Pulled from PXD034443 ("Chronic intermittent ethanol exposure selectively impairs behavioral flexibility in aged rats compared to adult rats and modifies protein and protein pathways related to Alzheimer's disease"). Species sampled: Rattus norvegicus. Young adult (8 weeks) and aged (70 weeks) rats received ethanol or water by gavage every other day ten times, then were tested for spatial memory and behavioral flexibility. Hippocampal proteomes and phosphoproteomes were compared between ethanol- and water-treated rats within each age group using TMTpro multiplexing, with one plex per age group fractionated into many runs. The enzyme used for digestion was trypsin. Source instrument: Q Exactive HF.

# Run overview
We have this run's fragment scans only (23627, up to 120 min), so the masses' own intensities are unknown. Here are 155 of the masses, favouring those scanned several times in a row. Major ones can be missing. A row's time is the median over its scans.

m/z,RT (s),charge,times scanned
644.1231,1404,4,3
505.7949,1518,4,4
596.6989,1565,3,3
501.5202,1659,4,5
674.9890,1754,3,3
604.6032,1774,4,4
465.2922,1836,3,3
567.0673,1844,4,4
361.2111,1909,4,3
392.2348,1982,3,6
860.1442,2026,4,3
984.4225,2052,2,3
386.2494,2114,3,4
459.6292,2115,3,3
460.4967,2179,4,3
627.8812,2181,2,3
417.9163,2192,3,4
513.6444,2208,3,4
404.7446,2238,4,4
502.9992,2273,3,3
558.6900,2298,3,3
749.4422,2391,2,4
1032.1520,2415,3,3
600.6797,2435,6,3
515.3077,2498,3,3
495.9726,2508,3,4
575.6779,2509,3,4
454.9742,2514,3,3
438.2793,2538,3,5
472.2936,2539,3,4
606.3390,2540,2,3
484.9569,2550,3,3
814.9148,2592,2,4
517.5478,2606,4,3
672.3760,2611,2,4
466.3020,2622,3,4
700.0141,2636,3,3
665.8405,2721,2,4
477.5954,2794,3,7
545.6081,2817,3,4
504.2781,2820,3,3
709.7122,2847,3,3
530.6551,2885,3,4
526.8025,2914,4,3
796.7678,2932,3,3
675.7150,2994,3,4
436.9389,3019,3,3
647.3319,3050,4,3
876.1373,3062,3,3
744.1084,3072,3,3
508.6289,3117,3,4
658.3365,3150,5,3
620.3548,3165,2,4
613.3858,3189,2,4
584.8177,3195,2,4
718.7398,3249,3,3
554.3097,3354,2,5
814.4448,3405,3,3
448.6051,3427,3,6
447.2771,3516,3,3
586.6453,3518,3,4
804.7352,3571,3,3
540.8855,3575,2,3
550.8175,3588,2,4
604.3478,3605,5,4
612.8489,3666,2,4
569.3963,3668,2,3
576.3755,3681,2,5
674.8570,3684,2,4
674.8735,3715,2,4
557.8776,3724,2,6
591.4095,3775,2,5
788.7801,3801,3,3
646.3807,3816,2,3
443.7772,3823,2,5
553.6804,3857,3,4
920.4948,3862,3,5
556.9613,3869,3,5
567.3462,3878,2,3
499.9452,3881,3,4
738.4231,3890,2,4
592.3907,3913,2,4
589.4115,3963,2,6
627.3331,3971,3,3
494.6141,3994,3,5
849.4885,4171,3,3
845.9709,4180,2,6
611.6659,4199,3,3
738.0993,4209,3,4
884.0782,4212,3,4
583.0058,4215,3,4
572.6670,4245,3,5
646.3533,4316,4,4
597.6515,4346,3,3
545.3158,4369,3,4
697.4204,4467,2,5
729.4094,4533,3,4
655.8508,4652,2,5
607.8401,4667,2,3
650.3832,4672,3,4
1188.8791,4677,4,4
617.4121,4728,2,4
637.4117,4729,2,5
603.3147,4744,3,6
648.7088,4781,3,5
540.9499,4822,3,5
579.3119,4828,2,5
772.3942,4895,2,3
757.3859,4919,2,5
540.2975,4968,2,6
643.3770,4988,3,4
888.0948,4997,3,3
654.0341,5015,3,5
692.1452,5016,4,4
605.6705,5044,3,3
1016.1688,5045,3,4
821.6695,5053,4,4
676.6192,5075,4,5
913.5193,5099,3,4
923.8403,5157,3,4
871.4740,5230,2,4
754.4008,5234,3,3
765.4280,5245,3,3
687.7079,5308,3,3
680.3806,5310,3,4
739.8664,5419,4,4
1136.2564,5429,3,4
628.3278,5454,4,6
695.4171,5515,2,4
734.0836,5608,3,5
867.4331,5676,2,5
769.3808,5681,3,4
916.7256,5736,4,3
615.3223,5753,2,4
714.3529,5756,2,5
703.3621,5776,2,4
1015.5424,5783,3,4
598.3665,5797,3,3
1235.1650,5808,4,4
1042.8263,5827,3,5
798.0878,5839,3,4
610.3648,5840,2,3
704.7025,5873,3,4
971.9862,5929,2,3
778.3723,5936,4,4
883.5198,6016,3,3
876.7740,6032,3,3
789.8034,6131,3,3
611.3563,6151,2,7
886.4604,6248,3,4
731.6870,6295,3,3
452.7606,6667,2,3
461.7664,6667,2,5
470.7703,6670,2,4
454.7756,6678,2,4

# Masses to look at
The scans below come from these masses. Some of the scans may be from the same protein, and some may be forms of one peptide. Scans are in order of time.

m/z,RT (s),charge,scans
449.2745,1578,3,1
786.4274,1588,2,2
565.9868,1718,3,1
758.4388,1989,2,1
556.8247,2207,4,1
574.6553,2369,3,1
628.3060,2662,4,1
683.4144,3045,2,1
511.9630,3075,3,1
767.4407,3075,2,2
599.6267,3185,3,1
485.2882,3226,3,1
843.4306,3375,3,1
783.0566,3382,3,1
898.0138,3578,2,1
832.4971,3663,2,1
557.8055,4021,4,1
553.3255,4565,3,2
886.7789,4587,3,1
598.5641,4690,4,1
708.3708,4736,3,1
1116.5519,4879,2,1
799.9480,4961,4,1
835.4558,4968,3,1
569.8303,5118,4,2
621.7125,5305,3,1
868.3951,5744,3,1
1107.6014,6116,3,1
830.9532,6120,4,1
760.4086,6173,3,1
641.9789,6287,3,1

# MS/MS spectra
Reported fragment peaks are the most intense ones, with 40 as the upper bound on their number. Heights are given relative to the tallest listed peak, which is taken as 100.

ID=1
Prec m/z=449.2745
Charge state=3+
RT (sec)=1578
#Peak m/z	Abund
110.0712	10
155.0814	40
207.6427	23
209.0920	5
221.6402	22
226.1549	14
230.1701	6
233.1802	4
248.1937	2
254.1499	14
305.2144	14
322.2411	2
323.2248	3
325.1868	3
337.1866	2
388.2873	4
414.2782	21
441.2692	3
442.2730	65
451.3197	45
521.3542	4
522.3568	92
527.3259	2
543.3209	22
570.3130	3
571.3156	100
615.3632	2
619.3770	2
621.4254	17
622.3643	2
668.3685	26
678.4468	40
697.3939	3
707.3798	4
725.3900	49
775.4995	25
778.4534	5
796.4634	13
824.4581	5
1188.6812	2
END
Peak assignments: b2 = 571.3156 | y2 = 522.3568 | b1 = 442.2730 | b4 = 725.3900 | y1 = 451.3197 | y4 = 678.4468 | PG internal = 155.0814 | b3 = 668.3685 | y5 = 775.4995 | b1++ = 221.6402 | a2 = 543.3209 | a1 = 414.2782 | y3 = 621.4254 | cleaved tag = 305.2144 | PGV internal = 254.1499 | a5 = 796.4634 | H immonium = 110.0712 | b5 = 824.4581 | b4-H2O = 707.3798 | a4 = 697.3939 | PGVA internal = 325.1868
Candidate sequences: {"[TMTpro]-HEPGVAK[TMTpro]": "confident"}
From: Claudin-11 (Cldn11, Q99P82)

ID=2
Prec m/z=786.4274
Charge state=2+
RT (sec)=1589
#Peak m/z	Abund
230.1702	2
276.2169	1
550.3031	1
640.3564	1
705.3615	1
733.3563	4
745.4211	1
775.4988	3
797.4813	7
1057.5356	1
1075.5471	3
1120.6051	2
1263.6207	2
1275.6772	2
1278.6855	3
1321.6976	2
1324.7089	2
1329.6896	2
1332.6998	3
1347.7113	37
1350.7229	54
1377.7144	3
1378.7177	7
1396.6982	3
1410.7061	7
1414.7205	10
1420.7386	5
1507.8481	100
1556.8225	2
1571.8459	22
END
Peak assignments: precursor = 1571.8459 | b4-CH4SO = 733.3563 | y5 = 775.4988 | y8 = 1120.6051 | b8-CH4SO = 1057.5356
Candidate sequences: {"[TMTpro]-M[Oxidation]GHEPGVAK[TMTpro] and a sodium ion in place of a proton (+21.982 Da), position not fixed by the fragments": "tentative"}
From: Claudin-11 (Cldn11, Q99P82), if the peptide is right

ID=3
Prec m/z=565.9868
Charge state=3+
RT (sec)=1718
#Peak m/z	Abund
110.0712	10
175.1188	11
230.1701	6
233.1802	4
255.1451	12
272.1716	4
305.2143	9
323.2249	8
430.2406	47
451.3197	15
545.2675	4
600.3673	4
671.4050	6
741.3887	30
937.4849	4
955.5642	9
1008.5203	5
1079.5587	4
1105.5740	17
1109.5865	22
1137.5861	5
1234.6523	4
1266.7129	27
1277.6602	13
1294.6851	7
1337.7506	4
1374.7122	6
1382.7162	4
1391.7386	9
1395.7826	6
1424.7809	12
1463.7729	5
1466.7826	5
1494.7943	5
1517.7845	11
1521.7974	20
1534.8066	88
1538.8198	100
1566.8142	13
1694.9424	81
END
Peak assignments: y4 = 430.2406 | y7 = 741.3887 | b10 = 1266.7129 | y13-NH3 = 1277.6602 | b12 = 1424.7809 | y2-NH3 = 255.1451 | y1 = 175.1188 | cleaved tag = 305.2143 | b7 = 955.5642 | y13 = 1294.6851 | b4 = 671.4050 | y10-NH3 = 1008.5203 | b11 = 1337.7506 | y2 = 272.1716 | y9-NH3 = 937.4849 | y5 = 545.2675 | b3 = 600.3673 | y11-NH3 = 1079.5587
Candidate sequences: {"[TMTpro]-PPTAAGRPVDASPR": "confident"}
From: Cytoplasmic dynein 1 light intermediate chain 1 (Dync1li1, Q9QXU8)

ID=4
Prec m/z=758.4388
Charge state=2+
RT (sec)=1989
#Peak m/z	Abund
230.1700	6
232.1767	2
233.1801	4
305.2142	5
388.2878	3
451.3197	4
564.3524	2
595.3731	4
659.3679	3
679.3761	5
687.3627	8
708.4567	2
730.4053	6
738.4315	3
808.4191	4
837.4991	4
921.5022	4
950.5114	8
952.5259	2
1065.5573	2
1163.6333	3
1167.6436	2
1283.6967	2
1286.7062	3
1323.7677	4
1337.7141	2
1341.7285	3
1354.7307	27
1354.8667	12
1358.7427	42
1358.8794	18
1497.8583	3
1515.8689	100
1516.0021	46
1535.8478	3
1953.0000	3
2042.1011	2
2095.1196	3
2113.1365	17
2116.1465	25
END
Peak assignments: precursor = 1515.8689 | b3 = 679.3761 | cleaved tag = 305.2142 | y5 = 837.4991 | b5 = 921.5022 | y3 = 595.3731 | b4 = 808.4191 | y1 = 451.3197 | y6 = 952.5259 | y4 = 708.4567 | b2 = 564.3524 | b7 = 1065.5573
Candidate sequences: {"K[TMTpro]MDELGSK[TMTpro]": "leaning"}
From: Claudin-11 (Cldn11, Q99P82), if the peptide is right

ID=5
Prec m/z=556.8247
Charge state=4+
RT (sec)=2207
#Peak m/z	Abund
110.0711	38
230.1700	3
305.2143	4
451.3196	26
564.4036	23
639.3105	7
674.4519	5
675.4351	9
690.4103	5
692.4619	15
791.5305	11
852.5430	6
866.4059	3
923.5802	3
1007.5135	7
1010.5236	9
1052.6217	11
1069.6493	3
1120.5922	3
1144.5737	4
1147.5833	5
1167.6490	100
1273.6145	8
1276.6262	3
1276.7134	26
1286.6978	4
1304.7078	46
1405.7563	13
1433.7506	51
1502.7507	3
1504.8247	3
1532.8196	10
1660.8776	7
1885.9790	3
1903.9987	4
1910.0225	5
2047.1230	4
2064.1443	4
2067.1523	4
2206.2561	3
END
Peak assignments: b5 = 1167.6490 | b7 = 1433.7506 | b6 = 1304.7078 | H immonium = 110.0711 | y1 = 451.3196 | a6 = 1276.7134 | y2 = 564.4036 | y3 = 692.4619 | a7 = 1405.7563 | y4 = 791.5305 | b4 = 1052.6217 | b8 = 1532.8196 | y3-NH3 = 675.4351 | b9 = 1660.8776 | b2 = 852.5430 | y3-H2O = 674.4519 | cleaved tag = 305.2143 | b6-H2O = 1286.6978 | b3 = 923.5802 | a8 = 1504.8247
Candidate sequences: {"[TMTpro]-K[TMTpro]DAEN[Deamidated]HEVQLK[TMTpro]": "confident"}
From: Nuclear migration protein nudC (Nudc, Q63525)

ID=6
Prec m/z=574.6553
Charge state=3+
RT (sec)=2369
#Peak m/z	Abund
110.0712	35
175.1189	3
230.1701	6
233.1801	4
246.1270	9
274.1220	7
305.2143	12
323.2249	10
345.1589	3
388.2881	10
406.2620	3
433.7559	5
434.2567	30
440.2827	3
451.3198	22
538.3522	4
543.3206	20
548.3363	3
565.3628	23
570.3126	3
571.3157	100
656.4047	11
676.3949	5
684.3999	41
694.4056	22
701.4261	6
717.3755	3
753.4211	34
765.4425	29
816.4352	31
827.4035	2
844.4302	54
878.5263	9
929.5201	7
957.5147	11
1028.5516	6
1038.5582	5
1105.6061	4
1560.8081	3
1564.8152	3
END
Peak assignments: b2 = 571.3157 | b4 = 844.4302 | b3 = 684.3999 | H immonium = 110.0712 | a4 = 816.4352 | b1 = 434.2567 | y4 = 765.4425 | y2 = 565.3628 | y1 = 451.3198 | y3 = 694.4056 | a2 = 543.3206 | cleaved tag = 305.2143 | b5 = 957.5147 | a3 = 656.4047 | LC[Carbamidomethyl]-CO internal = 246.1270 | y5 = 878.5263 | LC[Carbamidomethyl] internal = 274.1220 | a5 = 929.5201 | b6 = 1028.5516 | y6 = 1038.5582 | y3-H2O = 676.3949 | C[Carbamidomethyl]LA internal = 345.1589 | a1 = 406.2620 | y2-NH3 = 548.3363
Candidate sequences: {"[TMTpro]-EHLC[Carbamidomethyl]LAENK[TMTpro]": "confident"}
From: Testis-specific gene 10 protein (Tsga10, Q9Z220)

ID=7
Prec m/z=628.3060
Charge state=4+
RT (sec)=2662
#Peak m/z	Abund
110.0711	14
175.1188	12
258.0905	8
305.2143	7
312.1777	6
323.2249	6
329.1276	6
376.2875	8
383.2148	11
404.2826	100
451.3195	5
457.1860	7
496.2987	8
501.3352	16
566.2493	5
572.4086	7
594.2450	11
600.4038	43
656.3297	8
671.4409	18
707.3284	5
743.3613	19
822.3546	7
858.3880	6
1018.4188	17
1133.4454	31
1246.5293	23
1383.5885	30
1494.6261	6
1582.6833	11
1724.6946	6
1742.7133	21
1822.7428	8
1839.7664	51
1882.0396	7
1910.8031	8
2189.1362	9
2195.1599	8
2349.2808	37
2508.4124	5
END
Peak assignments: b1 = 404.2826 | y15 = 1839.7664 | b3 = 600.4038 | y9 = 1133.4454 | y11 = 1383.5885 | y10 = 1246.5293 | y14 = 1742.7133 | y6 = 743.3613 | b4 = 671.4409 | y8 = 1018.4188 | b2 = 501.3352 | H immonium = 110.0711 | y1 = 175.1188 | y13 = 1582.6833 | y3 = 383.2148 | PC[Carbamidomethyl]AQH internal = 594.2450 | a1 = 376.2875 | y16 = 1910.8031 | y15-NH3 = 1822.7428 | PC[Carbamidomethyl] internal = 258.0905 | y5 = 656.3297 | y4 = 496.2987 | a3 = 572.4086 | PC[Carbamidomethyl]AQ internal = 457.1860 | cleaved tag = 305.2143 | y2 = 312.1777 | y7 = 858.3880 | y12-NH3 = 1494.6261 | y14-H2O = 1724.6946 | APC[Carbamidomethyl] internal = 329.1276 | PC[Carbamidomethyl]AQHL internal = 707.3284
Candidate sequences: {"[TMTpro]-VPVAPC[Carbamidomethyl]AQHLDC[Carbamidomethyl]DSC[Carbamidomethyl]LAHR": "confident"}
From: Plexin-B1 (Plxnb1, D3ZDX5)

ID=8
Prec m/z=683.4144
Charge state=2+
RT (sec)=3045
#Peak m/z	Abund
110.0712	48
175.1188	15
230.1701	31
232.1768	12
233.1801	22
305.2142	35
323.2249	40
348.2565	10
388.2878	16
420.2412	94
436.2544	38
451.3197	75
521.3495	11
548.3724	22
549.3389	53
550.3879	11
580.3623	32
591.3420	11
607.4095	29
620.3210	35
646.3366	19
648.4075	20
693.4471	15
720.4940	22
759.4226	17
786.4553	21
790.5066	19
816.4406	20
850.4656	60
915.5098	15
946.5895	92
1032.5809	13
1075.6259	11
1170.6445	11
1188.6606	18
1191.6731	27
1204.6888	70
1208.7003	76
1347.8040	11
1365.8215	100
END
Peak assignments: precursor = 1365.8215 | b1 = 420.2412 | y6 = 946.5895 | y1 = 451.3197 | cleaved tag = 305.2142 | y3 = 607.4095 | y4 = 720.4940 | b5 = 816.4406 | b3 = 646.3366 | b4 = 759.4226 | b6 = 915.5098 | y2 = 550.3879
Candidate sequences: {"[TMTpro]-DPELGVK[TMTpro]": "confident"}
From: Elongation factor Tu, mitochondrial (Tufm, P85834)

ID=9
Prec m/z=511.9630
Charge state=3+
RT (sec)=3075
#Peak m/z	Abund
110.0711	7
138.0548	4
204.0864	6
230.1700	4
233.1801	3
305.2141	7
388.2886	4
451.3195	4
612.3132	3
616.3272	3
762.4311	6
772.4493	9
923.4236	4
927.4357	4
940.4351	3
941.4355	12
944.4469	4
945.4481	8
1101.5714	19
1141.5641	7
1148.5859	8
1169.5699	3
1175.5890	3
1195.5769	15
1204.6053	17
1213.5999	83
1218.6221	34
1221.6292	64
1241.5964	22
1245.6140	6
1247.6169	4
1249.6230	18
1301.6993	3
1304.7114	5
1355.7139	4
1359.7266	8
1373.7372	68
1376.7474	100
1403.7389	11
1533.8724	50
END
Peak assignments: nothing assigned
Candidate sequences: unknown

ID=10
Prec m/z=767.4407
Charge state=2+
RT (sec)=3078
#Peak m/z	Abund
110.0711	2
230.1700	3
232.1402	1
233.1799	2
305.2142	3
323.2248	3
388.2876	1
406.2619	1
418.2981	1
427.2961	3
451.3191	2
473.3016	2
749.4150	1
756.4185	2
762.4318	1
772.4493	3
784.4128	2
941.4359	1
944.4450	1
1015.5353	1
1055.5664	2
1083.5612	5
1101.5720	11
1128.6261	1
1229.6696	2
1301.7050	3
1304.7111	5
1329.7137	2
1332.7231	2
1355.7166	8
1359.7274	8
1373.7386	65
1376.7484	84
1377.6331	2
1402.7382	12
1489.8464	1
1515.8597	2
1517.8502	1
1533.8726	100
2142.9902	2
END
Peak assignments: precursor = 1533.8726 | b7 = 1083.5612 | cleaved tag = 305.2142 | a7 = 1055.5664 | b4 = 784.4128 | a4 = 756.4185 | y1 = 451.3191 | y7 = 1128.6261 | b1 = 406.2619 | y6 = 1015.5353
Candidate sequences: {"[TMTpro]-TINELGEK[TMTpro] with a sodium ion in place of a proton (+21.982 Da) (unlocalised)": "tentative"}
From: Dihydrolipoyllysine-residue succinyltransferase component of 2-oxoglutarate dehydrogenase complex, mitochondrial (Dlst, Q01205), if the peptide is right

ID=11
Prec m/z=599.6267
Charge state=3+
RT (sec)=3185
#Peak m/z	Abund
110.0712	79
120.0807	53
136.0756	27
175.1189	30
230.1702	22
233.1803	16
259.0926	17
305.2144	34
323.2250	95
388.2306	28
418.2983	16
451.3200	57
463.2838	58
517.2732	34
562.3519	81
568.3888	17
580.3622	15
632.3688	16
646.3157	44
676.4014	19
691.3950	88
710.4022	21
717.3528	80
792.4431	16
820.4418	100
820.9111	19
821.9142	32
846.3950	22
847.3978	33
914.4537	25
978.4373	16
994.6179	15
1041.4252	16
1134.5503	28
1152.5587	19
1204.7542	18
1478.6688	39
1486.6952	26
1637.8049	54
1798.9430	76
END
Peak assignments: b5 = 820.4418 | b4 = 691.3950 | b3 = 562.3519 | y7 = 717.3528 | b2 = 463.2838 | y6 = 646.3157 | y5 = 517.2732 | cleaved tag = 305.2144 | y1 = 175.1189 | y4 = 388.2306 | y8 = 846.3950 | a5 = 792.4431
Candidate sequences: {"[TMTpro]-SAVEEMEAEEAAAR": "confident"}
From: Dickkopf WNT signaling pathway inhibitor 3 (Dkk3, A0ABK0L6Y5)

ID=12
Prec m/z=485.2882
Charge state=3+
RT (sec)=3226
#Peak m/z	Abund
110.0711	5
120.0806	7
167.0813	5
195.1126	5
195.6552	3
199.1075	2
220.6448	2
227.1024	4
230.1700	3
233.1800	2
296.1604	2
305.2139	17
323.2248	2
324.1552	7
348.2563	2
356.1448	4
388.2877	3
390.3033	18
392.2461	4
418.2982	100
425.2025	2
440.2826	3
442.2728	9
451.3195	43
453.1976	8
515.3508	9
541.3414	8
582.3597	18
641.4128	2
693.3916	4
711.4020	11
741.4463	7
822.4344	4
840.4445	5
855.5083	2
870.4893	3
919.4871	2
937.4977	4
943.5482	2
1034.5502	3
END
Peak assignments: b1 = 418.2982 | y1 = 451.3195 | y2 = 582.3597 | a1 = 390.3033 | cleaved tag = 305.2139 | y3 = 711.4020 | b2 = 515.3508 | PPEE internal = 453.1976 | b4 = 741.4463 | PPE internal = 324.1552 | PP internal = 195.1126 | y4 = 840.4445 | PE internal = 227.1024 | y5 = 937.4977 | PEE internal = 356.1448 | y4-H2O = 822.4344 | y3-H2O = 693.3916 | y6 = 1034.5502 | b5 = 870.4893 | PE-CO internal = 199.1075 | y5-H2O = 919.4871
Candidate sequences: {"[TMTpro]-IPPEEMK[TMTpro] picked at isotope +2": "confident"}
From: Cytoplasmic dynein 1 light intermediate chain 1 (Dync1li1, Q9QXU8)

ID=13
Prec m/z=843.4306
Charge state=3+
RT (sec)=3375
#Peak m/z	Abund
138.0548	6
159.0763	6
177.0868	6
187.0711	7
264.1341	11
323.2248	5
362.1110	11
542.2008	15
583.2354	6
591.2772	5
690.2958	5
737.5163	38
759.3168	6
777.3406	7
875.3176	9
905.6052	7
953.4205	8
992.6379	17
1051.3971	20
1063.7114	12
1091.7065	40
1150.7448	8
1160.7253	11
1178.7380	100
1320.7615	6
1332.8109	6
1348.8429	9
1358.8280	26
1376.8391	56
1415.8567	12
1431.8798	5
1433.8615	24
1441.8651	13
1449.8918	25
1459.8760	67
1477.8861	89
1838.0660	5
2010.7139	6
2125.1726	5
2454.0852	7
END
Peak assignments: b6 = 1178.7380 | b9 = 1477.8861 | b9-H2O = 1459.8760 | b8 = 1376.8391 | b5 = 1091.7065 | b1 = 737.5163 | b8-H2O = 1358.8280 | a9 = 1449.8918 | y10 = 1051.3971 | b4 = 992.6379 | a5 = 1063.7114 | b6-H2O = 1160.7253 | PPS[Phospho] internal = 362.1110 | a8 = 1348.8429 | a6 = 1150.7448 | y10-H3PO4 = 953.4205 | EG internal = 187.0711 | b3 = 905.6052 | y8-H3PO4 = 759.3168 | y2 = 177.0868 | y2-H2O = 159.0763 | b16-H3PO4 = 2125.1726 | y7 = 690.2958 | b13-H3PO4 = 1838.0660
Candidate sequences: {"[TMTpro]-K[TMTpro]PASVSPTTPPS[Phospho]PTEGEAS": "confident"}
From: Cytoplasmic dynein 1 light intermediate chain 1 (Dync1li1, Q9QXU8)

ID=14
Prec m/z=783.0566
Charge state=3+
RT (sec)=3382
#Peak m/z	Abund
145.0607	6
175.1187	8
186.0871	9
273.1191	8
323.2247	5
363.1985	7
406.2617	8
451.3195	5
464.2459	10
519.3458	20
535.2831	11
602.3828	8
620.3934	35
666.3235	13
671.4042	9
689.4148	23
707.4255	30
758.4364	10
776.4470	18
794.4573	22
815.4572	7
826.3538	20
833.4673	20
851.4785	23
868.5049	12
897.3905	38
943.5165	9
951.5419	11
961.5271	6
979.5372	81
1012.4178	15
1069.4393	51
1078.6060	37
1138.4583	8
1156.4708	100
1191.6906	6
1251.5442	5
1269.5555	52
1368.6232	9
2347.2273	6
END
Peak assignments: y11 = 1156.4708 | b7 = 979.5372 | y12 = 1269.5555 | y10 = 1069.4393 | y8 = 897.3905 | b8 = 1078.6060 | b3 = 620.3934 | b4 = 707.4255 | b4-H2O = 689.4148 | b6 = 851.4785 | b5 = 794.4573 | y7 = 826.3538 | b2 = 519.3458 | b6-H2O = 833.4673 | b5-H2O = 776.4470 | y9 = 1012.4178 | y6 = 666.3235 | a7 = 951.5419 | y5 = 535.2831 | y4 = 464.2459 | y13 = 1368.6232 | GQ internal = 186.0871 | b1 = 406.2617 | SGQ internal = 273.1191 | b3-H2O = 602.3828 | y1 = 175.1187 | y11-H2O = 1138.4583 | y3 = 363.1985 | SG internal = 145.0607 | b7-H2O = 961.5271 | b9 = 1191.6906 | y12-H2O = 1251.5442
Candidate sequences: {"[TMTpro]-TLTSSGQVISGDAC[Carbamidomethyl]MATSTR": "confident"}
From: Kinesin-like protein KIF21B (Kif21b, F1M5N7)

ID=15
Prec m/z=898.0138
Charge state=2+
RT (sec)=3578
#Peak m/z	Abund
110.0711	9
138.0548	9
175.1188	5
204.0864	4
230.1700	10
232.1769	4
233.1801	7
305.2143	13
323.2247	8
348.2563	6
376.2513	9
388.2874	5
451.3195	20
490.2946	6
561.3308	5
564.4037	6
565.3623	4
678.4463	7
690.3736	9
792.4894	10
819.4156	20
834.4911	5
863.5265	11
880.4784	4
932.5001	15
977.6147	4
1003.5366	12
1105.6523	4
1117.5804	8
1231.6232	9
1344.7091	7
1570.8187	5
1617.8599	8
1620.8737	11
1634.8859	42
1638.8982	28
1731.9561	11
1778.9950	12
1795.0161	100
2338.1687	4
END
Peak assignments: precursor = 1795.0161 | y1 = 451.3195 | b5 = 819.4156 | b6 = 932.5001 | cleaved tag = 305.2143 | b7 = 1003.5366 | y5 = 863.5265 | y4 = 792.4894 | b1 = 376.2513 | b4 = 690.3736 | b9 = 1231.6232 | b8 = 1117.5804 | y3 = 678.4463 | b10 = 1344.7091 | y2 = 564.4037 | a1 = 348.2563 | b2 = 490.2946 | b3 = 561.3308 | y7 = 1105.6523
Candidate sequences: {"[TMTpro]-ANAEELANNLK[TMTpro]": "confident"}
From: ATP-dependent RNA helicase DDX42 (Ddx42, A0A8I5ZLP6)

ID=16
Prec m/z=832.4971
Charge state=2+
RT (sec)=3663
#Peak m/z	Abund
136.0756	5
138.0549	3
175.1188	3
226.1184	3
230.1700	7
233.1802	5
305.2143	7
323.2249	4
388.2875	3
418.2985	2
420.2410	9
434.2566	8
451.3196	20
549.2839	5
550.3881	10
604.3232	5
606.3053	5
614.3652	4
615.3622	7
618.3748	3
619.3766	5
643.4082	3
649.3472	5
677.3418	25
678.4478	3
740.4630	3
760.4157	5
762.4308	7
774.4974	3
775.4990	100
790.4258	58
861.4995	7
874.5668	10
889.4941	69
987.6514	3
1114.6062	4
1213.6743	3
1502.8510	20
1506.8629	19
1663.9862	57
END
Peak assignments: y4 = 775.4990 | b6 = 889.4941 | b5 = 790.4258 | precursor = 1663.9862 | b4 = 677.3418 | y1 = 451.3196 | y2 = 550.3881 | y5 = 874.5668 | b1 = 420.2410 | a6 = 861.4995 | a5 = 762.4308 | cleaved tag = 305.2143 | b2 = 549.2839 | a4 = 649.3472 | b3 = 606.3053 | b8 = 1114.6062 | y9-NH3++ = 614.3652 | PQ internal = 226.1184 | b9 = 1213.6743 | y3 = 678.4478 | y6 = 987.6514
Candidate sequences: {"[TMTpro]-DEGALVPQVK[TMTpro]": "confident"}
From: A-kinase anchor protein 1, mitochondrial (Akap1, O88884)

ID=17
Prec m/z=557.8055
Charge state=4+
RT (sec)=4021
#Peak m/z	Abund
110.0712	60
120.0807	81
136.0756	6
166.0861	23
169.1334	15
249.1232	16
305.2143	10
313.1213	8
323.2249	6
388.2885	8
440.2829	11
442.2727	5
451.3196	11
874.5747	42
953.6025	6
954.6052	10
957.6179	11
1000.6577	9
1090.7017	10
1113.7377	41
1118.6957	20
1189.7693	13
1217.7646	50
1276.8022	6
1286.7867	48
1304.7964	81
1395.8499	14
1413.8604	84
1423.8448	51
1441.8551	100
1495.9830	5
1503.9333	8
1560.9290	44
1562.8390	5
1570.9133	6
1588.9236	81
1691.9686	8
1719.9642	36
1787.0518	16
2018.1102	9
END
Peak assignments: b7 = 1441.8551 | a7 = 1413.8604 | b6 = 1304.7964 | b8 = 1588.9236 | F immonium = 120.0807 | H immonium = 110.0712 | b7-H2O = 1423.8448 | b5 = 1217.7646 | b6-H2O = 1286.7867 | a8 = 1560.9290 | b2 = 874.5747 | b9 = 1719.9642 | y1 = 166.0861 | b4 = 1118.6957 | y2-CH4SO = 249.1232 | a5 = 1189.7693 | a4 = 1090.7017 | cleaved tag = 305.2143 | b3-NH3 = 954.6052 | a9 = 1691.9686 | y2 = 313.1213 | b8-H2O = 1570.9133 | a6 = 1276.8022 | b1 = 442.2727
Candidate sequences: {"[TMTpro]-HK[TMTpro]PFVSHFMPVM[Oxidation]F": "fairly confident"}
From: Elongation factor Tu, mitochondrial (Tufm, P85834)

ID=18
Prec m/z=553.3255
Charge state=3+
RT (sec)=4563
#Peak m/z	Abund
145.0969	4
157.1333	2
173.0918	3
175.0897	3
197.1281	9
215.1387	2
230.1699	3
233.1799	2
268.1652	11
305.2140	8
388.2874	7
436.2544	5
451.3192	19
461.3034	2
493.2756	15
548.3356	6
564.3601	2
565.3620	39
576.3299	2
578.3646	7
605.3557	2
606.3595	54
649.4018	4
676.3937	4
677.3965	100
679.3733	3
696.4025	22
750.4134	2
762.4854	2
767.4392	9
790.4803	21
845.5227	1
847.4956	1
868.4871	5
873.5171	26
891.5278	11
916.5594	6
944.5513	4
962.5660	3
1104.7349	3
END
Peak assignments: b4 = 677.3965 | b3 = 606.3595 | y2 = 565.3620 | b6-H2O = 873.5171 | y3 = 696.4025 | b5 = 790.4803 | y1 = 451.3192 | b2 = 493.2756 | b6 = 891.5278 | LT-H2O internal = 197.1281 | y4 = 767.4392 | cleaved tag = 305.2140 | a3 = 578.3646 | y2-NH3 = 548.3356 | b1 = 436.2544 | y5 = 868.4871 | a4 = 649.4018 | b7-H2O = 944.5513 | TA-CO internal = 145.0969 | TA internal = 173.0918 | y3-NH3 = 679.3733 | b7 = 962.5660 | a5 = 762.4854 | LT internal = 215.1387 | y4-NH3 = 750.4134
Candidate sequences: {"[TMTpro]-MGLALTAMNK[TMTpro]": "confident"}
From: Small glutamine-rich tetratricopeptide repeat-containing protein beta (Sgtb, Q80W98)

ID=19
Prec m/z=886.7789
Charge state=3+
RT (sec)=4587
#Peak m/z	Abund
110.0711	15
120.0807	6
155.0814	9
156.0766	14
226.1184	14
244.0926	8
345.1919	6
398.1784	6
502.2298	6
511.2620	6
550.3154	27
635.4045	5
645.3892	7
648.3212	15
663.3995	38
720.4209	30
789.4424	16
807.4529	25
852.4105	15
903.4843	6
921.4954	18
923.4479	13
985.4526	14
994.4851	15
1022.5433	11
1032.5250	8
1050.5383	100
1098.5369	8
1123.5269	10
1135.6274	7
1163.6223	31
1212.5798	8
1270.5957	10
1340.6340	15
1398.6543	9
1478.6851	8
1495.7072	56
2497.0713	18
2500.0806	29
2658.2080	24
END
Peak assignments: b8 = 1050.5383 | y14 = 1495.7072 | b4 = 663.3995 | b9 = 1163.6223 | b5 = 720.4209 | b3 = 550.3154 | b6 = 807.4529 | b7 = 921.4954 | b6-H2O = 789.4424 | y9 = 994.4851 | y7 = 852.4105 | y5 = 648.3212 | H immonium = 110.0711 | PGA internal = 226.1184 | y1 = 156.0766 | y8 = 923.4479 | a8 = 1022.5433 | y11 = 1270.5957 | y10 = 1123.5269 | PG internal = 155.0814 | y13 = 1398.6543 | b8-H2O = 1032.5250 | NE internal = 244.0926 | y14-NH3 = 1478.6851 | b4-H2O = 645.3892 | a9 = 1135.6274 | y4 = 511.2620 | b7-H2O = 903.4843 | PGAFE internal = 502.2298 | y3 = 398.1784 | F immonium = 120.0807 | a4 = 635.4045
Candidate sequences: {"[TMTpro]-SGTIGSNELPGAFEAAGFHLNQH": "confident"}
From: Calpain small subunit 1 (Capns1, Q64537)

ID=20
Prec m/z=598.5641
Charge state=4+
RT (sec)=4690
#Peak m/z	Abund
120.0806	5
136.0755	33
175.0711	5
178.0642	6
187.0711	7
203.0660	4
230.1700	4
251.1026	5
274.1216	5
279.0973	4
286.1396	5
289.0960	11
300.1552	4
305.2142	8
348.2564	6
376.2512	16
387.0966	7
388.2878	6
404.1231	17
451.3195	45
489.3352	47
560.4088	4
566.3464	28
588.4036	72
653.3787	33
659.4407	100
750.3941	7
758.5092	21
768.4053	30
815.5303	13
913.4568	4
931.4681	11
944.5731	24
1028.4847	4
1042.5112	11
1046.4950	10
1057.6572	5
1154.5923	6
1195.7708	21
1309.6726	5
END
Peak assignments: b4 = 659.4407 | b3 = 588.4036 | b2 = 489.3352 | y1 = 451.3195 | y3 = 653.3787 | Y immonium = 136.0755 | y4 = 768.4053 | y2 = 566.3464 | b7 = 944.5731 | b5 = 758.5092 | C[Carbamidomethyl]QD internal = 404.1231 | b1 = 376.2512 | b6 = 815.5303 | y5 = 931.4681 | C[Carbamidomethyl]Q internal = 289.0960 | y6 = 1046.4950 | cleaved tag = 305.2142 | GE internal = 187.0711 | y4-H2O = 750.3941 | a1 = 348.2564 | DY-CO internal = 251.1026 | VGE internal = 286.1396 | b8 = 1057.6572 | IC[Carbamidomethyl] internal = 274.1216 | DS-CO internal = 175.0711 | DS internal = 203.0660 | a3 = 560.4088 | DY internal = 279.0973 | GEI internal = 300.1552 | y5-H2O = 913.4568 | y6-H2O = 1028.4847
Candidate sequences: {"[TMTpro]-ALVAVGEIC[Carbamidomethyl]QDYDSDK[TMTpro]": "confident"}
From: Copine 4 (Cpne4, A0ABK0LVU1)

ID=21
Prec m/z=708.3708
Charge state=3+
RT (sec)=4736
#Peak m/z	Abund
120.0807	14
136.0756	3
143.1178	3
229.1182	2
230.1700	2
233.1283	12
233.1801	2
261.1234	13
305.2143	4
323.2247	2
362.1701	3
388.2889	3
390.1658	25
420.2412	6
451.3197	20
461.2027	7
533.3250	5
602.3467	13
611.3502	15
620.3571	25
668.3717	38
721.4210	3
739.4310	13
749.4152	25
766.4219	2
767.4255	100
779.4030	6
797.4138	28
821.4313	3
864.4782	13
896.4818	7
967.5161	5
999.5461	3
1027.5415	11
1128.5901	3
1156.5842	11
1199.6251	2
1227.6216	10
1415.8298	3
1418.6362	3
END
Peak assignments: b4 = 767.4255 | y3 = 668.3717 | y4 = 797.4138 | PYE internal = 390.1658 | b3 = 620.3571 | b4-H2O = 749.4152 | y1 = 451.3197 | y2 = 611.3502 | F immonium = 120.0807 | b3-H2O = 602.3467 | a4 = 739.4310 | PY internal = 261.1234 | b5 = 864.4782 | PY-CO internal = 233.1283 | b7 = 1156.5842 | b6 = 1027.5415 | b8 = 1227.6216 | PYEA internal = 461.2027 | y5 = 896.4818 | y4-H2O = 779.4030 | b1 = 420.2412 | b2 = 533.3250 | y6 = 967.5161 | cleaved tag = 305.2143 | a6 = 999.5461 | Y immonium = 136.0756 | a7 = 1128.5901 | a8 = 1199.6251 | VE internal = 229.1182
Candidate sequences: {"[TMTpro]-DLSFPYEAVEGC[Carbamidomethyl]K[TMTpro]": "confident"}
From: A-kinase anchor protein 1, mitochondrial (Akap1, O88884)

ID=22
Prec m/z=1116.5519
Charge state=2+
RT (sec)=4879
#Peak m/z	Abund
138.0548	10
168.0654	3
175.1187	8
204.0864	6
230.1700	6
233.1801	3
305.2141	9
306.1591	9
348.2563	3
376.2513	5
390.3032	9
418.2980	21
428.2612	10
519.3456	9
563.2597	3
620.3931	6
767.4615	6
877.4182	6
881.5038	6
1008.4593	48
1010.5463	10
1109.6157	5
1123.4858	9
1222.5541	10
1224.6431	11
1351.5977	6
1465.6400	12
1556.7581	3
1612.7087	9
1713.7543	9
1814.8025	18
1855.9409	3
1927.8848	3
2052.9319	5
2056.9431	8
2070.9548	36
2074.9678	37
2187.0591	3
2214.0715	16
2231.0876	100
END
Peak assignments: y8 = 1008.4593 | b1 = 418.2980 | y15 = 1814.8025 | y12 = 1465.6400 | b8 = 1224.6431 | b6 = 1010.5463 | y10 = 1222.5541 | y13 = 1612.7087 | y14 = 1713.7543 | y2 = 306.1591 | y9 = 1123.4858 | cleaved tag = 305.2141 | a1 = 390.3032 | b2 = 519.3456 | y1 = 175.1187 | b3 = 620.3931 | y11 = 1351.5977 | b4 = 767.4615 | b5 = 881.5038 | y7 = 877.4182 | b7 = 1109.6157 | y4 = 563.2597 | b11 = 1556.7581
Candidate sequences: {"[TMTpro]-LTTFNEVDMSNIQEMR": "confident"}
From: Dihydrolipoyllysine-residue succinyltransferase component of 2-oxoglutarate dehydrogenase complex, mitochondrial (Dlst, Q01205)

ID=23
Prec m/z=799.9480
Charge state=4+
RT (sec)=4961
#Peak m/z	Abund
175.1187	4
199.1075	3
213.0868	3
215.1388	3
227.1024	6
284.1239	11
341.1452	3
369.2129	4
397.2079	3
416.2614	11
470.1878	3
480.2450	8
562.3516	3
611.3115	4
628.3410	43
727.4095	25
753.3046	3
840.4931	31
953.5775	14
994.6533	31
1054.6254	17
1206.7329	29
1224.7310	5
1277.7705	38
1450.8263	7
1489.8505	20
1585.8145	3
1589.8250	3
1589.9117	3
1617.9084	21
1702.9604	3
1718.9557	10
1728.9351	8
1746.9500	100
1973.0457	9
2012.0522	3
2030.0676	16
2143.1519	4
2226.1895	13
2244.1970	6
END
Peak assignments: b11 = 1746.9500 | y5 = 628.3410 | b7 = 1277.7705 | y7 = 840.4931 | b4 = 994.6533 | b6 = 1206.7329 | y6 = 727.4095 | b10 = 1617.9084 | b9 = 1489.8505 | y9 = 1054.6254 | b14 = 2030.0676 | y8 = 953.5775 | b16-H2O = 2226.1895 | PDA internal = 284.1239 | y3 = 416.2614 | a11 = 1718.9557 | b13 = 1973.0457 | b11-H2O = 1728.9351 | y13 = 1450.8263 | b16 = 2244.1970 | EP internal = 227.1024 | y11 = 1224.7310 | b15 = 2143.1519 | y1 = 175.1187 | y5-NH3 = 611.3115 | PDQE internal = 470.1878 | b14-H2O = 2012.0522 | EP-CO internal = 199.1075 | PD internal = 213.0868 | PDQ internal = 341.1452 | a10 = 1589.9117 | b3 = 562.3516 | PEGL internal = 397.2079 | LT internal = 215.1388
Candidate sequences: {"[TMTpro]-TGVK[TMTpro]PDAPDQEPEGLTLLVPDIQR": "confident"}
From: Dual E2 ubiquitin-conjugating enzyme/E3 ubiquitin-protein ligase BIRC6 (Birc6, A0A0G2JZ53)

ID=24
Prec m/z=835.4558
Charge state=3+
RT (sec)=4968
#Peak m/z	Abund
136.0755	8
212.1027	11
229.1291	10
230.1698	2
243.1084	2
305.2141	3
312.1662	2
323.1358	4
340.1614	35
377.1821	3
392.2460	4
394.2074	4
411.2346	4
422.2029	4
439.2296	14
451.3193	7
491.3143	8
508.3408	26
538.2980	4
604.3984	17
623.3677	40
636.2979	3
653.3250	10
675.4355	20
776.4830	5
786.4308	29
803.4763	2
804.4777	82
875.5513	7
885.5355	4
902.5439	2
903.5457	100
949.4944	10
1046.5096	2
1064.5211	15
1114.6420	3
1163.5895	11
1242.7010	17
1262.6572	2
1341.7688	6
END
Peak assignments: b6 = 903.5457 | b5 = 804.4777 | y3 = 623.3677 | PNQ internal = 340.1614 | y4 = 786.4308 | y2 = 508.3408 | b4 = 675.4355 | b9 = 1242.7010 | b3 = 604.3984 | y6 = 1064.5211 | VPNQ internal = 439.2296 | PN internal = 212.1027 | y7 = 1163.5895 | PNQVVD internal = 653.3250 | y5 = 949.4944 | b2 = 491.3143 | Y immonium = 136.0755 | a6 = 875.5513 | y1 = 451.3193 | b10 = 1341.7688 | a5 = 776.4830 | PNQVV internal = 538.2980 | b6-H2O = 885.5355 | b1 = 392.2460 | b8 = 1114.6420 | cleaved tag = 305.2141 | y8 = 1262.6572 | NQ internal = 243.1084 | y6-H2O = 1046.5096
Candidate sequences: {"[TMTpro]-SVLAEVPNQVVDYYN[Deamidated]GK[TMTpro]": "confident"}
From: Copine 4 (Cpne4, A0ABK0LVU1)

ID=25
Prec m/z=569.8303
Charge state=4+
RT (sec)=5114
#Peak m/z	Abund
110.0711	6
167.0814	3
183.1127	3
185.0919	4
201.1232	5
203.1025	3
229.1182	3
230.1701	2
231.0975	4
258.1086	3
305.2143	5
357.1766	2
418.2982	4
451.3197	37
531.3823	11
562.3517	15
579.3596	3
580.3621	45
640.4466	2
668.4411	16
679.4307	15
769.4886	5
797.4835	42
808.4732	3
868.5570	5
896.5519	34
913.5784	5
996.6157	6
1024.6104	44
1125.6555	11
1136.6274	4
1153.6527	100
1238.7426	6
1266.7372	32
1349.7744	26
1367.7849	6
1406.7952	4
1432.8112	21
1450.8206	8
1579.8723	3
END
Peak assignments: b7 = 1153.6527 | y2 = 580.3621 | b6 = 1024.6104 | b4 = 797.4835 | y1 = 451.3197 | b5 = 896.5519 | b8 = 1266.7372 | b9-H2O = 1349.7744 | b3 = 668.4411 | y2-H2O = 562.3517 | y3 = 679.4307 | b2 = 531.3823 | a7 = 1125.6555 | b10-H2O = 1450.8206 | b9 = 1367.7849 | H immonium = 110.0711 | a8 = 1238.7426 | a6 = 996.6157 | a4 = 769.4886 | a5 = 868.5570 | EV-CO internal = 201.1232 | cleaved tag = 305.2143 | b1 = 418.2982 | TT-H2O internal = 185.0919 | b7-NH3 = 1136.6274 | TE internal = 231.0975 | QE internal = 258.1086 | b11-H2O = 1579.8723 | TT internal = 203.1025 | y4 = 808.4732 | EV internal = 229.1182 | EVQ internal = 357.1766 | a3 = 640.4466
Candidate sequences: {"[TMTpro]-LLHEVQELTTEVEK[TMTpro]": "confident"}
From: Dynactin subunit 2 (Dctn2, Q6AYH5)

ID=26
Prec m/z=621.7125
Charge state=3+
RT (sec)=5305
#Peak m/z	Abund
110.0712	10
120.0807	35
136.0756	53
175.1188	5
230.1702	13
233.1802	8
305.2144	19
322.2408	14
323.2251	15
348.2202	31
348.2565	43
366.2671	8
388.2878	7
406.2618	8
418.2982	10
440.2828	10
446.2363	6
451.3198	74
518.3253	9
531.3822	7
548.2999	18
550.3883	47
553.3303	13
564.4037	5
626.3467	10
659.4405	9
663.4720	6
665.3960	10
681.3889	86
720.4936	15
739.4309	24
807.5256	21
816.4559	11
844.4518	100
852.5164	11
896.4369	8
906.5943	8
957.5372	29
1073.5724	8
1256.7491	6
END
Peak assignments: b4 = 844.4518 | b3 = 681.3889 | y1 = 451.3198 | Y immonium = 136.0756 | y2 = 550.3883 | F immonium = 120.0807 | b5 = 957.5372 | y5 = 807.5256 | cleaved tag = 305.2144 | y4 = 720.4936 | b2 = 553.3303 | a4 = 816.4559 | b1 = 406.2618 | y6 = 906.5943 | y3 = 663.4720
Candidate sequences: {"[TMTpro]-TFQYIVSGIVK[TMTpro]": "confident"}
From: Neutral ceramidase (Asah2, Q91XT9)

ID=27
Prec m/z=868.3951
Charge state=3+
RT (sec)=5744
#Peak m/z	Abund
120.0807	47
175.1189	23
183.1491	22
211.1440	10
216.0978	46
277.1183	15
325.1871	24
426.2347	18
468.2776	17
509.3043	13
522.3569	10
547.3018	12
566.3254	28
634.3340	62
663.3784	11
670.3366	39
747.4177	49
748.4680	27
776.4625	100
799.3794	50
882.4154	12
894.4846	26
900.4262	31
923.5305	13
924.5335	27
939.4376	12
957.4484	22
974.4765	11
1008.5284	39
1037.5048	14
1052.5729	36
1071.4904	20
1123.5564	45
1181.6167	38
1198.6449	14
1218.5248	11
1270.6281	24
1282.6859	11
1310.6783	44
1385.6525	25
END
Peak assignments: y5 = 634.3340 | b4 = 799.3794 | y6 = 747.4177 | F immonium = 120.0807 | y9 = 1123.5564 | b3 = 670.3366 | y8 = 1008.5284 | b5 = 900.4262 | y7 = 894.4846 | y11 = 1385.6525 | y10 = 1270.6281 | y1 = 175.1189 | b6 = 957.4484 | b7 = 1071.4904 | b1 = 468.2776 | y4 = 547.3018 | b6-H2O = 939.4376 | b5-H2O = 882.4154 | b8 = 1218.5248
Candidate sequences: {"[TMTpro]-YSDETGNM[Oxidation]DFDNFISC[Carbamidomethyl]LVR": "confident"}
From: Calpain small subunit 1 (Capns1, Q64537)

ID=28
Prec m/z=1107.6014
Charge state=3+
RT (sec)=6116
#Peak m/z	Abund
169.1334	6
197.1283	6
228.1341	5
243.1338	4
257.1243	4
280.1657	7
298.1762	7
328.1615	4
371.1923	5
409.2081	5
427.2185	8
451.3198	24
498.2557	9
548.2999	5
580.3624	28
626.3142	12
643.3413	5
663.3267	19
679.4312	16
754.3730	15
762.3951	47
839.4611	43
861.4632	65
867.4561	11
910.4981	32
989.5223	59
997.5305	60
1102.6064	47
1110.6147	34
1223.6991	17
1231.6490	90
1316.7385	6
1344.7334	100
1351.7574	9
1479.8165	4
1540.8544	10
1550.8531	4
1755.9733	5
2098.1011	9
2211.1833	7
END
Peak assignments: b9 = 1344.7334 | b8 = 1231.6490 | b5 = 861.4632 | y6 = 997.5305 | b6 = 989.5223 | b7 = 1102.6064 | b4 = 762.3951 | y4 = 839.4611 | y7 = 1110.6147 | y5 = 910.4981 | y2 = 580.3624 | y1 = 451.3198 | b3 = 663.3267 | y8 = 1223.6991 | y3 = 679.4312 | PVTEAQ internal = 626.3142 | b11 = 1540.8544 | b16 = 2098.1011 | PVTEA internal = 498.2557 | y9 = 1351.7574 | PVTE internal = 427.2185 | b17 = 2211.1833 | PVT-H2O internal = 280.1657 | PVT internal = 298.1762 | PV internal = 197.1283 | PV-CO internal = 169.1334 | a9 = 1316.7385 | QLE internal = 371.1923 | VQ internal = 228.1341 | b2 = 548.2999 | QQ internal = 257.1243 | y11 = 1550.8531 | y10 = 1479.8165 | AQQ internal = 328.1615 | LE internal = 243.1338
Candidate sequences: {"[TMTpro]-QDDVVQLELPVTEAQQLLSAC[Carbamidomethyl]VEK[TMTpro]": "confident"}
From: Dual E2 ubiquitin-conjugating enzyme/E3 ubiquitin-protein ligase BIRC6 (Birc6, A0A0G2JZ53)

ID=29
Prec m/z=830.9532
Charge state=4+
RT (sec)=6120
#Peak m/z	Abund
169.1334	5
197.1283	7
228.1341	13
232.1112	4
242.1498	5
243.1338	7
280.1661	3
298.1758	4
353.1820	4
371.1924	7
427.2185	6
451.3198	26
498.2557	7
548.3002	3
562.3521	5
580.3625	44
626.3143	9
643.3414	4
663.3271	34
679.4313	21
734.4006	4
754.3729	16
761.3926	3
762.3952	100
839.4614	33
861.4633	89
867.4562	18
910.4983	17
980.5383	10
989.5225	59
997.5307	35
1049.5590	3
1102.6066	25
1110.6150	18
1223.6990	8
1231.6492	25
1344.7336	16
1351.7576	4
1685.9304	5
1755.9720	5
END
The same neutral mass as scan 28, in a different charge state and at about the same time. The peaks in common include that scan's y2, y3, y4, y5, y6, y7, y8 and y9.
Peak assignments: b4 = 762.3952 | b5 = 861.4633 | b6 = 989.5225 | y2 = 580.3625 | y6 = 997.5307 | b3 = 663.3271 | y4 = 839.4614 | y1 = 451.3198 | b8 = 1231.6492 | b7 = 1102.6066 | y3 = 679.4313 | y7 = 1110.6150 | y5 = 910.4983 | b9 = 1344.7336 | VQ internal = 228.1341 | PVTEAQ internal = 626.3143 | y8 = 1223.6990 | LE internal = 243.1338 | QLE internal = 371.1924 | PVTEA internal = 498.2557 | PV internal = 197.1283 | PVTE internal = 427.2185 | QL internal = 242.1498 | PV-CO internal = 169.1334 | y2-H2O = 562.3521 | a4 = 734.4006 | QLE-H2O internal = 353.1820 | y9 = 1351.7576 | PVT internal = 298.1758 | b2 = 548.3002 | PVT-H2O internal = 280.1661
Candidate sequences: {"[TMTpro]-QDDVVQLELPVTEAQQLLSAC[Carbamidomethyl]VEK[TMTpro]": "confident"}
From: Dual E2 ubiquitin-conjugating enzyme/E3 ubiquitin-protein ligase BIRC6 (Birc6, A0A0G2JZ53)

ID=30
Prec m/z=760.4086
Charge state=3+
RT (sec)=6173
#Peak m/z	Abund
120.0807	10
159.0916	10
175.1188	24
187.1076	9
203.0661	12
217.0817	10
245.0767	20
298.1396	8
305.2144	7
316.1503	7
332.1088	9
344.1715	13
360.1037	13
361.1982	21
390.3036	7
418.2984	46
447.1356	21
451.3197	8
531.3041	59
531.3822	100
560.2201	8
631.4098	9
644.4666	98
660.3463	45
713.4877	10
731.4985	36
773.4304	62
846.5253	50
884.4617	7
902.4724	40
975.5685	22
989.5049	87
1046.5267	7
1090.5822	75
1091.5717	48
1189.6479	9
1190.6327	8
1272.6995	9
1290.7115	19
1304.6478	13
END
Peak assignments: b2 = 531.3822 | b3 = 644.4666 | y8 = 989.5049 | y6 = 773.4304 | y4 = 531.3041 | b5 = 846.5253 | b1 = 418.2984 | y5 = 660.3463 | y7 = 902.4724 | b4 = 731.4985 | y1 = 175.1188 | b6 = 975.5685 | SDED internal = 447.1356 | y2 = 361.1982 | DE internal = 245.0767 | b9 = 1290.7115 | y11 = 1304.6478 | y2-NH3 = 344.1715 | DED internal = 360.1037 | SD internal = 203.0661 | SE internal = 217.0817 | W immonium = 159.0916 | b4-H2O = 713.4877 | b9-H2O = 1272.6995 | SDE internal = 332.1088 | LSD-H2O internal = 298.1396 | a1 = 390.3036 | LSD internal = 316.1503 | y7-H2O = 884.4617 | cleaved tag = 305.2144
Candidate sequences: {"[TMTpro]-LILSDEDVTSELEGLWR": "confident"}
From: Plexin-B1 (Plxnb1, D3ZDX5)

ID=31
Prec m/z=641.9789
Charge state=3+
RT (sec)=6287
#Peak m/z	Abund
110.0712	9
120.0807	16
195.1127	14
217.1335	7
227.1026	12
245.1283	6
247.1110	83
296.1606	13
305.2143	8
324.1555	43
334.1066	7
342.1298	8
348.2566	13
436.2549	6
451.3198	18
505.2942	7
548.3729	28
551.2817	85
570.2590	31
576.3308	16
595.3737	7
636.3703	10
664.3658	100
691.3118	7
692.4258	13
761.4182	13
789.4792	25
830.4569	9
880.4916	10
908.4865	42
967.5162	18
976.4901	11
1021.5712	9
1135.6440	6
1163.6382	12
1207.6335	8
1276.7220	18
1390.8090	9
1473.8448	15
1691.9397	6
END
Peak assignments: b3 = 664.3658 | b2 = 551.2817 | y2 = 247.1110 | PPE internal = 324.1555 | b5 = 908.4865 | y5 = 570.2590 | F immonium = 120.0807 | PP internal = 195.1127 | b4 = 761.4182 | PE internal = 227.1026 | a3 = 636.3703 | a5 = 880.4916 | b6 = 1021.5712 | b8 = 1207.6335 | cleaved tag = 305.2143 | PF-CO internal = 217.1335 | PFLGEM[Oxidation] internal = 691.3118 | GEM[Oxidation] internal = 334.1066 | b1 = 436.2549 | PF internal = 245.1283
Candidate sequences: {"[TMTpro]-MDIPFLGEM[Oxidation]PPEPM": "confident"}
From: NAD(P)H-hydrate epimerase (Naxe, B0BNM1)

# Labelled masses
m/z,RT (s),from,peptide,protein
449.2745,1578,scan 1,[TMTpro]-HEPGVAK[TMTpro],Cldn11
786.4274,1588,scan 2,"[TMTpro]-M[Oxidation]GHEPGVAK[TMTpro] and a sodium ion in place of a proton (+21.982 Da), position not fixed by the fragments (only a guess)","Cldn11, if the peptide is right"
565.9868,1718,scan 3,[TMTpro]-PPTAAGRPVDASPR,Dync1li1
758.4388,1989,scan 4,K[TMTpro]MDELGSK[TMTpro] (uncertain),"Cldn11, if the peptide is right"
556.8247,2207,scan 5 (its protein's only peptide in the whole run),[TMTpro]-K[TMTpro]DAEN[Deamidated]HEVQLK[TMTpro],Nudc (rests on one peptide)
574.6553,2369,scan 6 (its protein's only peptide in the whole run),[TMTpro]-EHLC[Carbamidomethyl]LAENK[TMTpro],Tsga10 (rests on one peptide)
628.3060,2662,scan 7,[TMTpro]-VPVAPC[Carbamidomethyl]AQHLDC[Carbamidomethyl]DSC[Carbamidomethyl]LAHR,Plxnb1
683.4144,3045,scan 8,[TMTpro]-DPELGVK[TMTpro],Tufm
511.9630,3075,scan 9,unlabelled,-
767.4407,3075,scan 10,"[TMTpro]-TINELGEK[TMTpro] plus a sodium ion in place of a proton (+21.982 Da), site not determined (only a guess)","Dlst, if the peptide is right"
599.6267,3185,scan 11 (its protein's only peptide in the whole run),[TMTpro]-SAVEEMEAEEAAAR,Dkk3 (rests on one peptide)
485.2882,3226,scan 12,[TMTpro]-IPPEEMK[TMTpro] picked at isotope +2,Dync1li1
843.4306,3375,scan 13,[TMTpro]-K[TMTpro]PASVSPTTPPS[Phospho]PTEGEAS,Dync1li1
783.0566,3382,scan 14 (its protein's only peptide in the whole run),[TMTpro]-TLTSSGQVISGDAC[Carbamidomethyl]MATSTR,Kif21b (rests on one peptide)
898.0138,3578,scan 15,[TMTpro]-ANAEELANNLK[TMTpro],Ddx42
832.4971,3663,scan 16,[TMTpro]-DEGALVPQVK[TMTpro],Akap1
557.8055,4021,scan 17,[TMTpro]-HK[TMTpro]PFVSHFMPVM[Oxidation]F,Tufm
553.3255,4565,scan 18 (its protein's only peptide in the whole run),[TMTpro]-MGLALTAMNK[TMTpro],Sgtb (rests on one peptide)
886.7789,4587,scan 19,[TMTpro]-SGTIGSNELPGAFEAAGFHLNQH,Capns1
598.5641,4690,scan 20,[TMTpro]-ALVAVGEIC[Carbamidomethyl]QDYDSDK[TMTpro],Cpne4
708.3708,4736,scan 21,[TMTpro]-DLSFPYEAVEGC[Carbamidomethyl]K[TMTpro],Akap1
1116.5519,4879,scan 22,[TMTpro]-LTTFNEVDMSNIQEMR,Dlst
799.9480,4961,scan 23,[TMTpro]-TGVK[TMTpro]PDAPDQEPEGLTLLVPDIQR,Birc6
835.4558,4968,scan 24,[TMTpro]-SVLAEVPNQVVDYYN[Deamidated]GK[TMTpro],Cpne4
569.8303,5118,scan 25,[TMTpro]-LLHEVQELTTEVEK[TMTpro],Dctn2
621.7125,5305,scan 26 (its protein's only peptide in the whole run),[TMTpro]-TFQYIVSGIVK[TMTpro],Asah2 (rests on one peptide)
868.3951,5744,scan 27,[TMTpro]-YSDETGNM[Oxidation]DFDNFISC[Carbamidomethyl]LVR,Capns1
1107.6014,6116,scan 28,[TMTpro]-QDDVVQLELPVTEAQQLLSAC[Carbamidomethyl]VEK[TMTpro],Birc6
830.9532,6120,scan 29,[TMTpro]-QDDVVQLELPVTEAQQLLSAC[Carbamidomethyl]VEK[TMTpro],Birc6
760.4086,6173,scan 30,[TMTpro]-LILSDEDVTSELEGLWR,Plxnb1
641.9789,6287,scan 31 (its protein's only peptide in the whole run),[TMTpro]-MDIPFLGEM[Oxidation]PPEPM,Naxe (rests on one peptide)

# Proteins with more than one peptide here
- Scans 3, 12 and 13: 3 peptides of Cytoplasmic dynein 1 light intermediate chain 1 (Dync1li1, Q9QXU8). These scans cover residues 178-184, 387-400 and 505-523 of its 523 residues.
- Scans 7 and 30: 2 peptides of Plexin-B1 (Plxnb1, D3ZDX5). These scans cover residues 477-495 and 1801-1817 of its 2121 residues.
- Scans 8 and 17: 2 peptides of Elongation factor Tu, mitochondrial (Tufm, P85834). These scans cover residues 228-234 and 367-379 of its 452 residues.
- Scans 16 and 21: 2 peptides of A-kinase anchor protein 1, mitochondrial (Akap1, O88884). These scans cover residues 149-161 and 271-280 of its 854 residues.
- Scans 19 and 27: 2 peptides of Calpain small subunit 1 (Capns1, Q64537). These scans cover residues 188-210 and 219-237 of its 270 residues.
- Scans 20 and 24: 2 peptides of Copine 4 (Cpne4, A0ABK0LVU1). These scans cover residues 359-374 and 540-556 of its 575 residues.
- Scans 23, 28 and 29: 2 peptides of Dual E2 ubiquitin-conjugating enzyme/E3 ubiquitin-protein ligase BIRC6 (Birc6, A0A0G2JZ53). These scans cover residues 217-240 and 4552-4575 of its 4949 residues.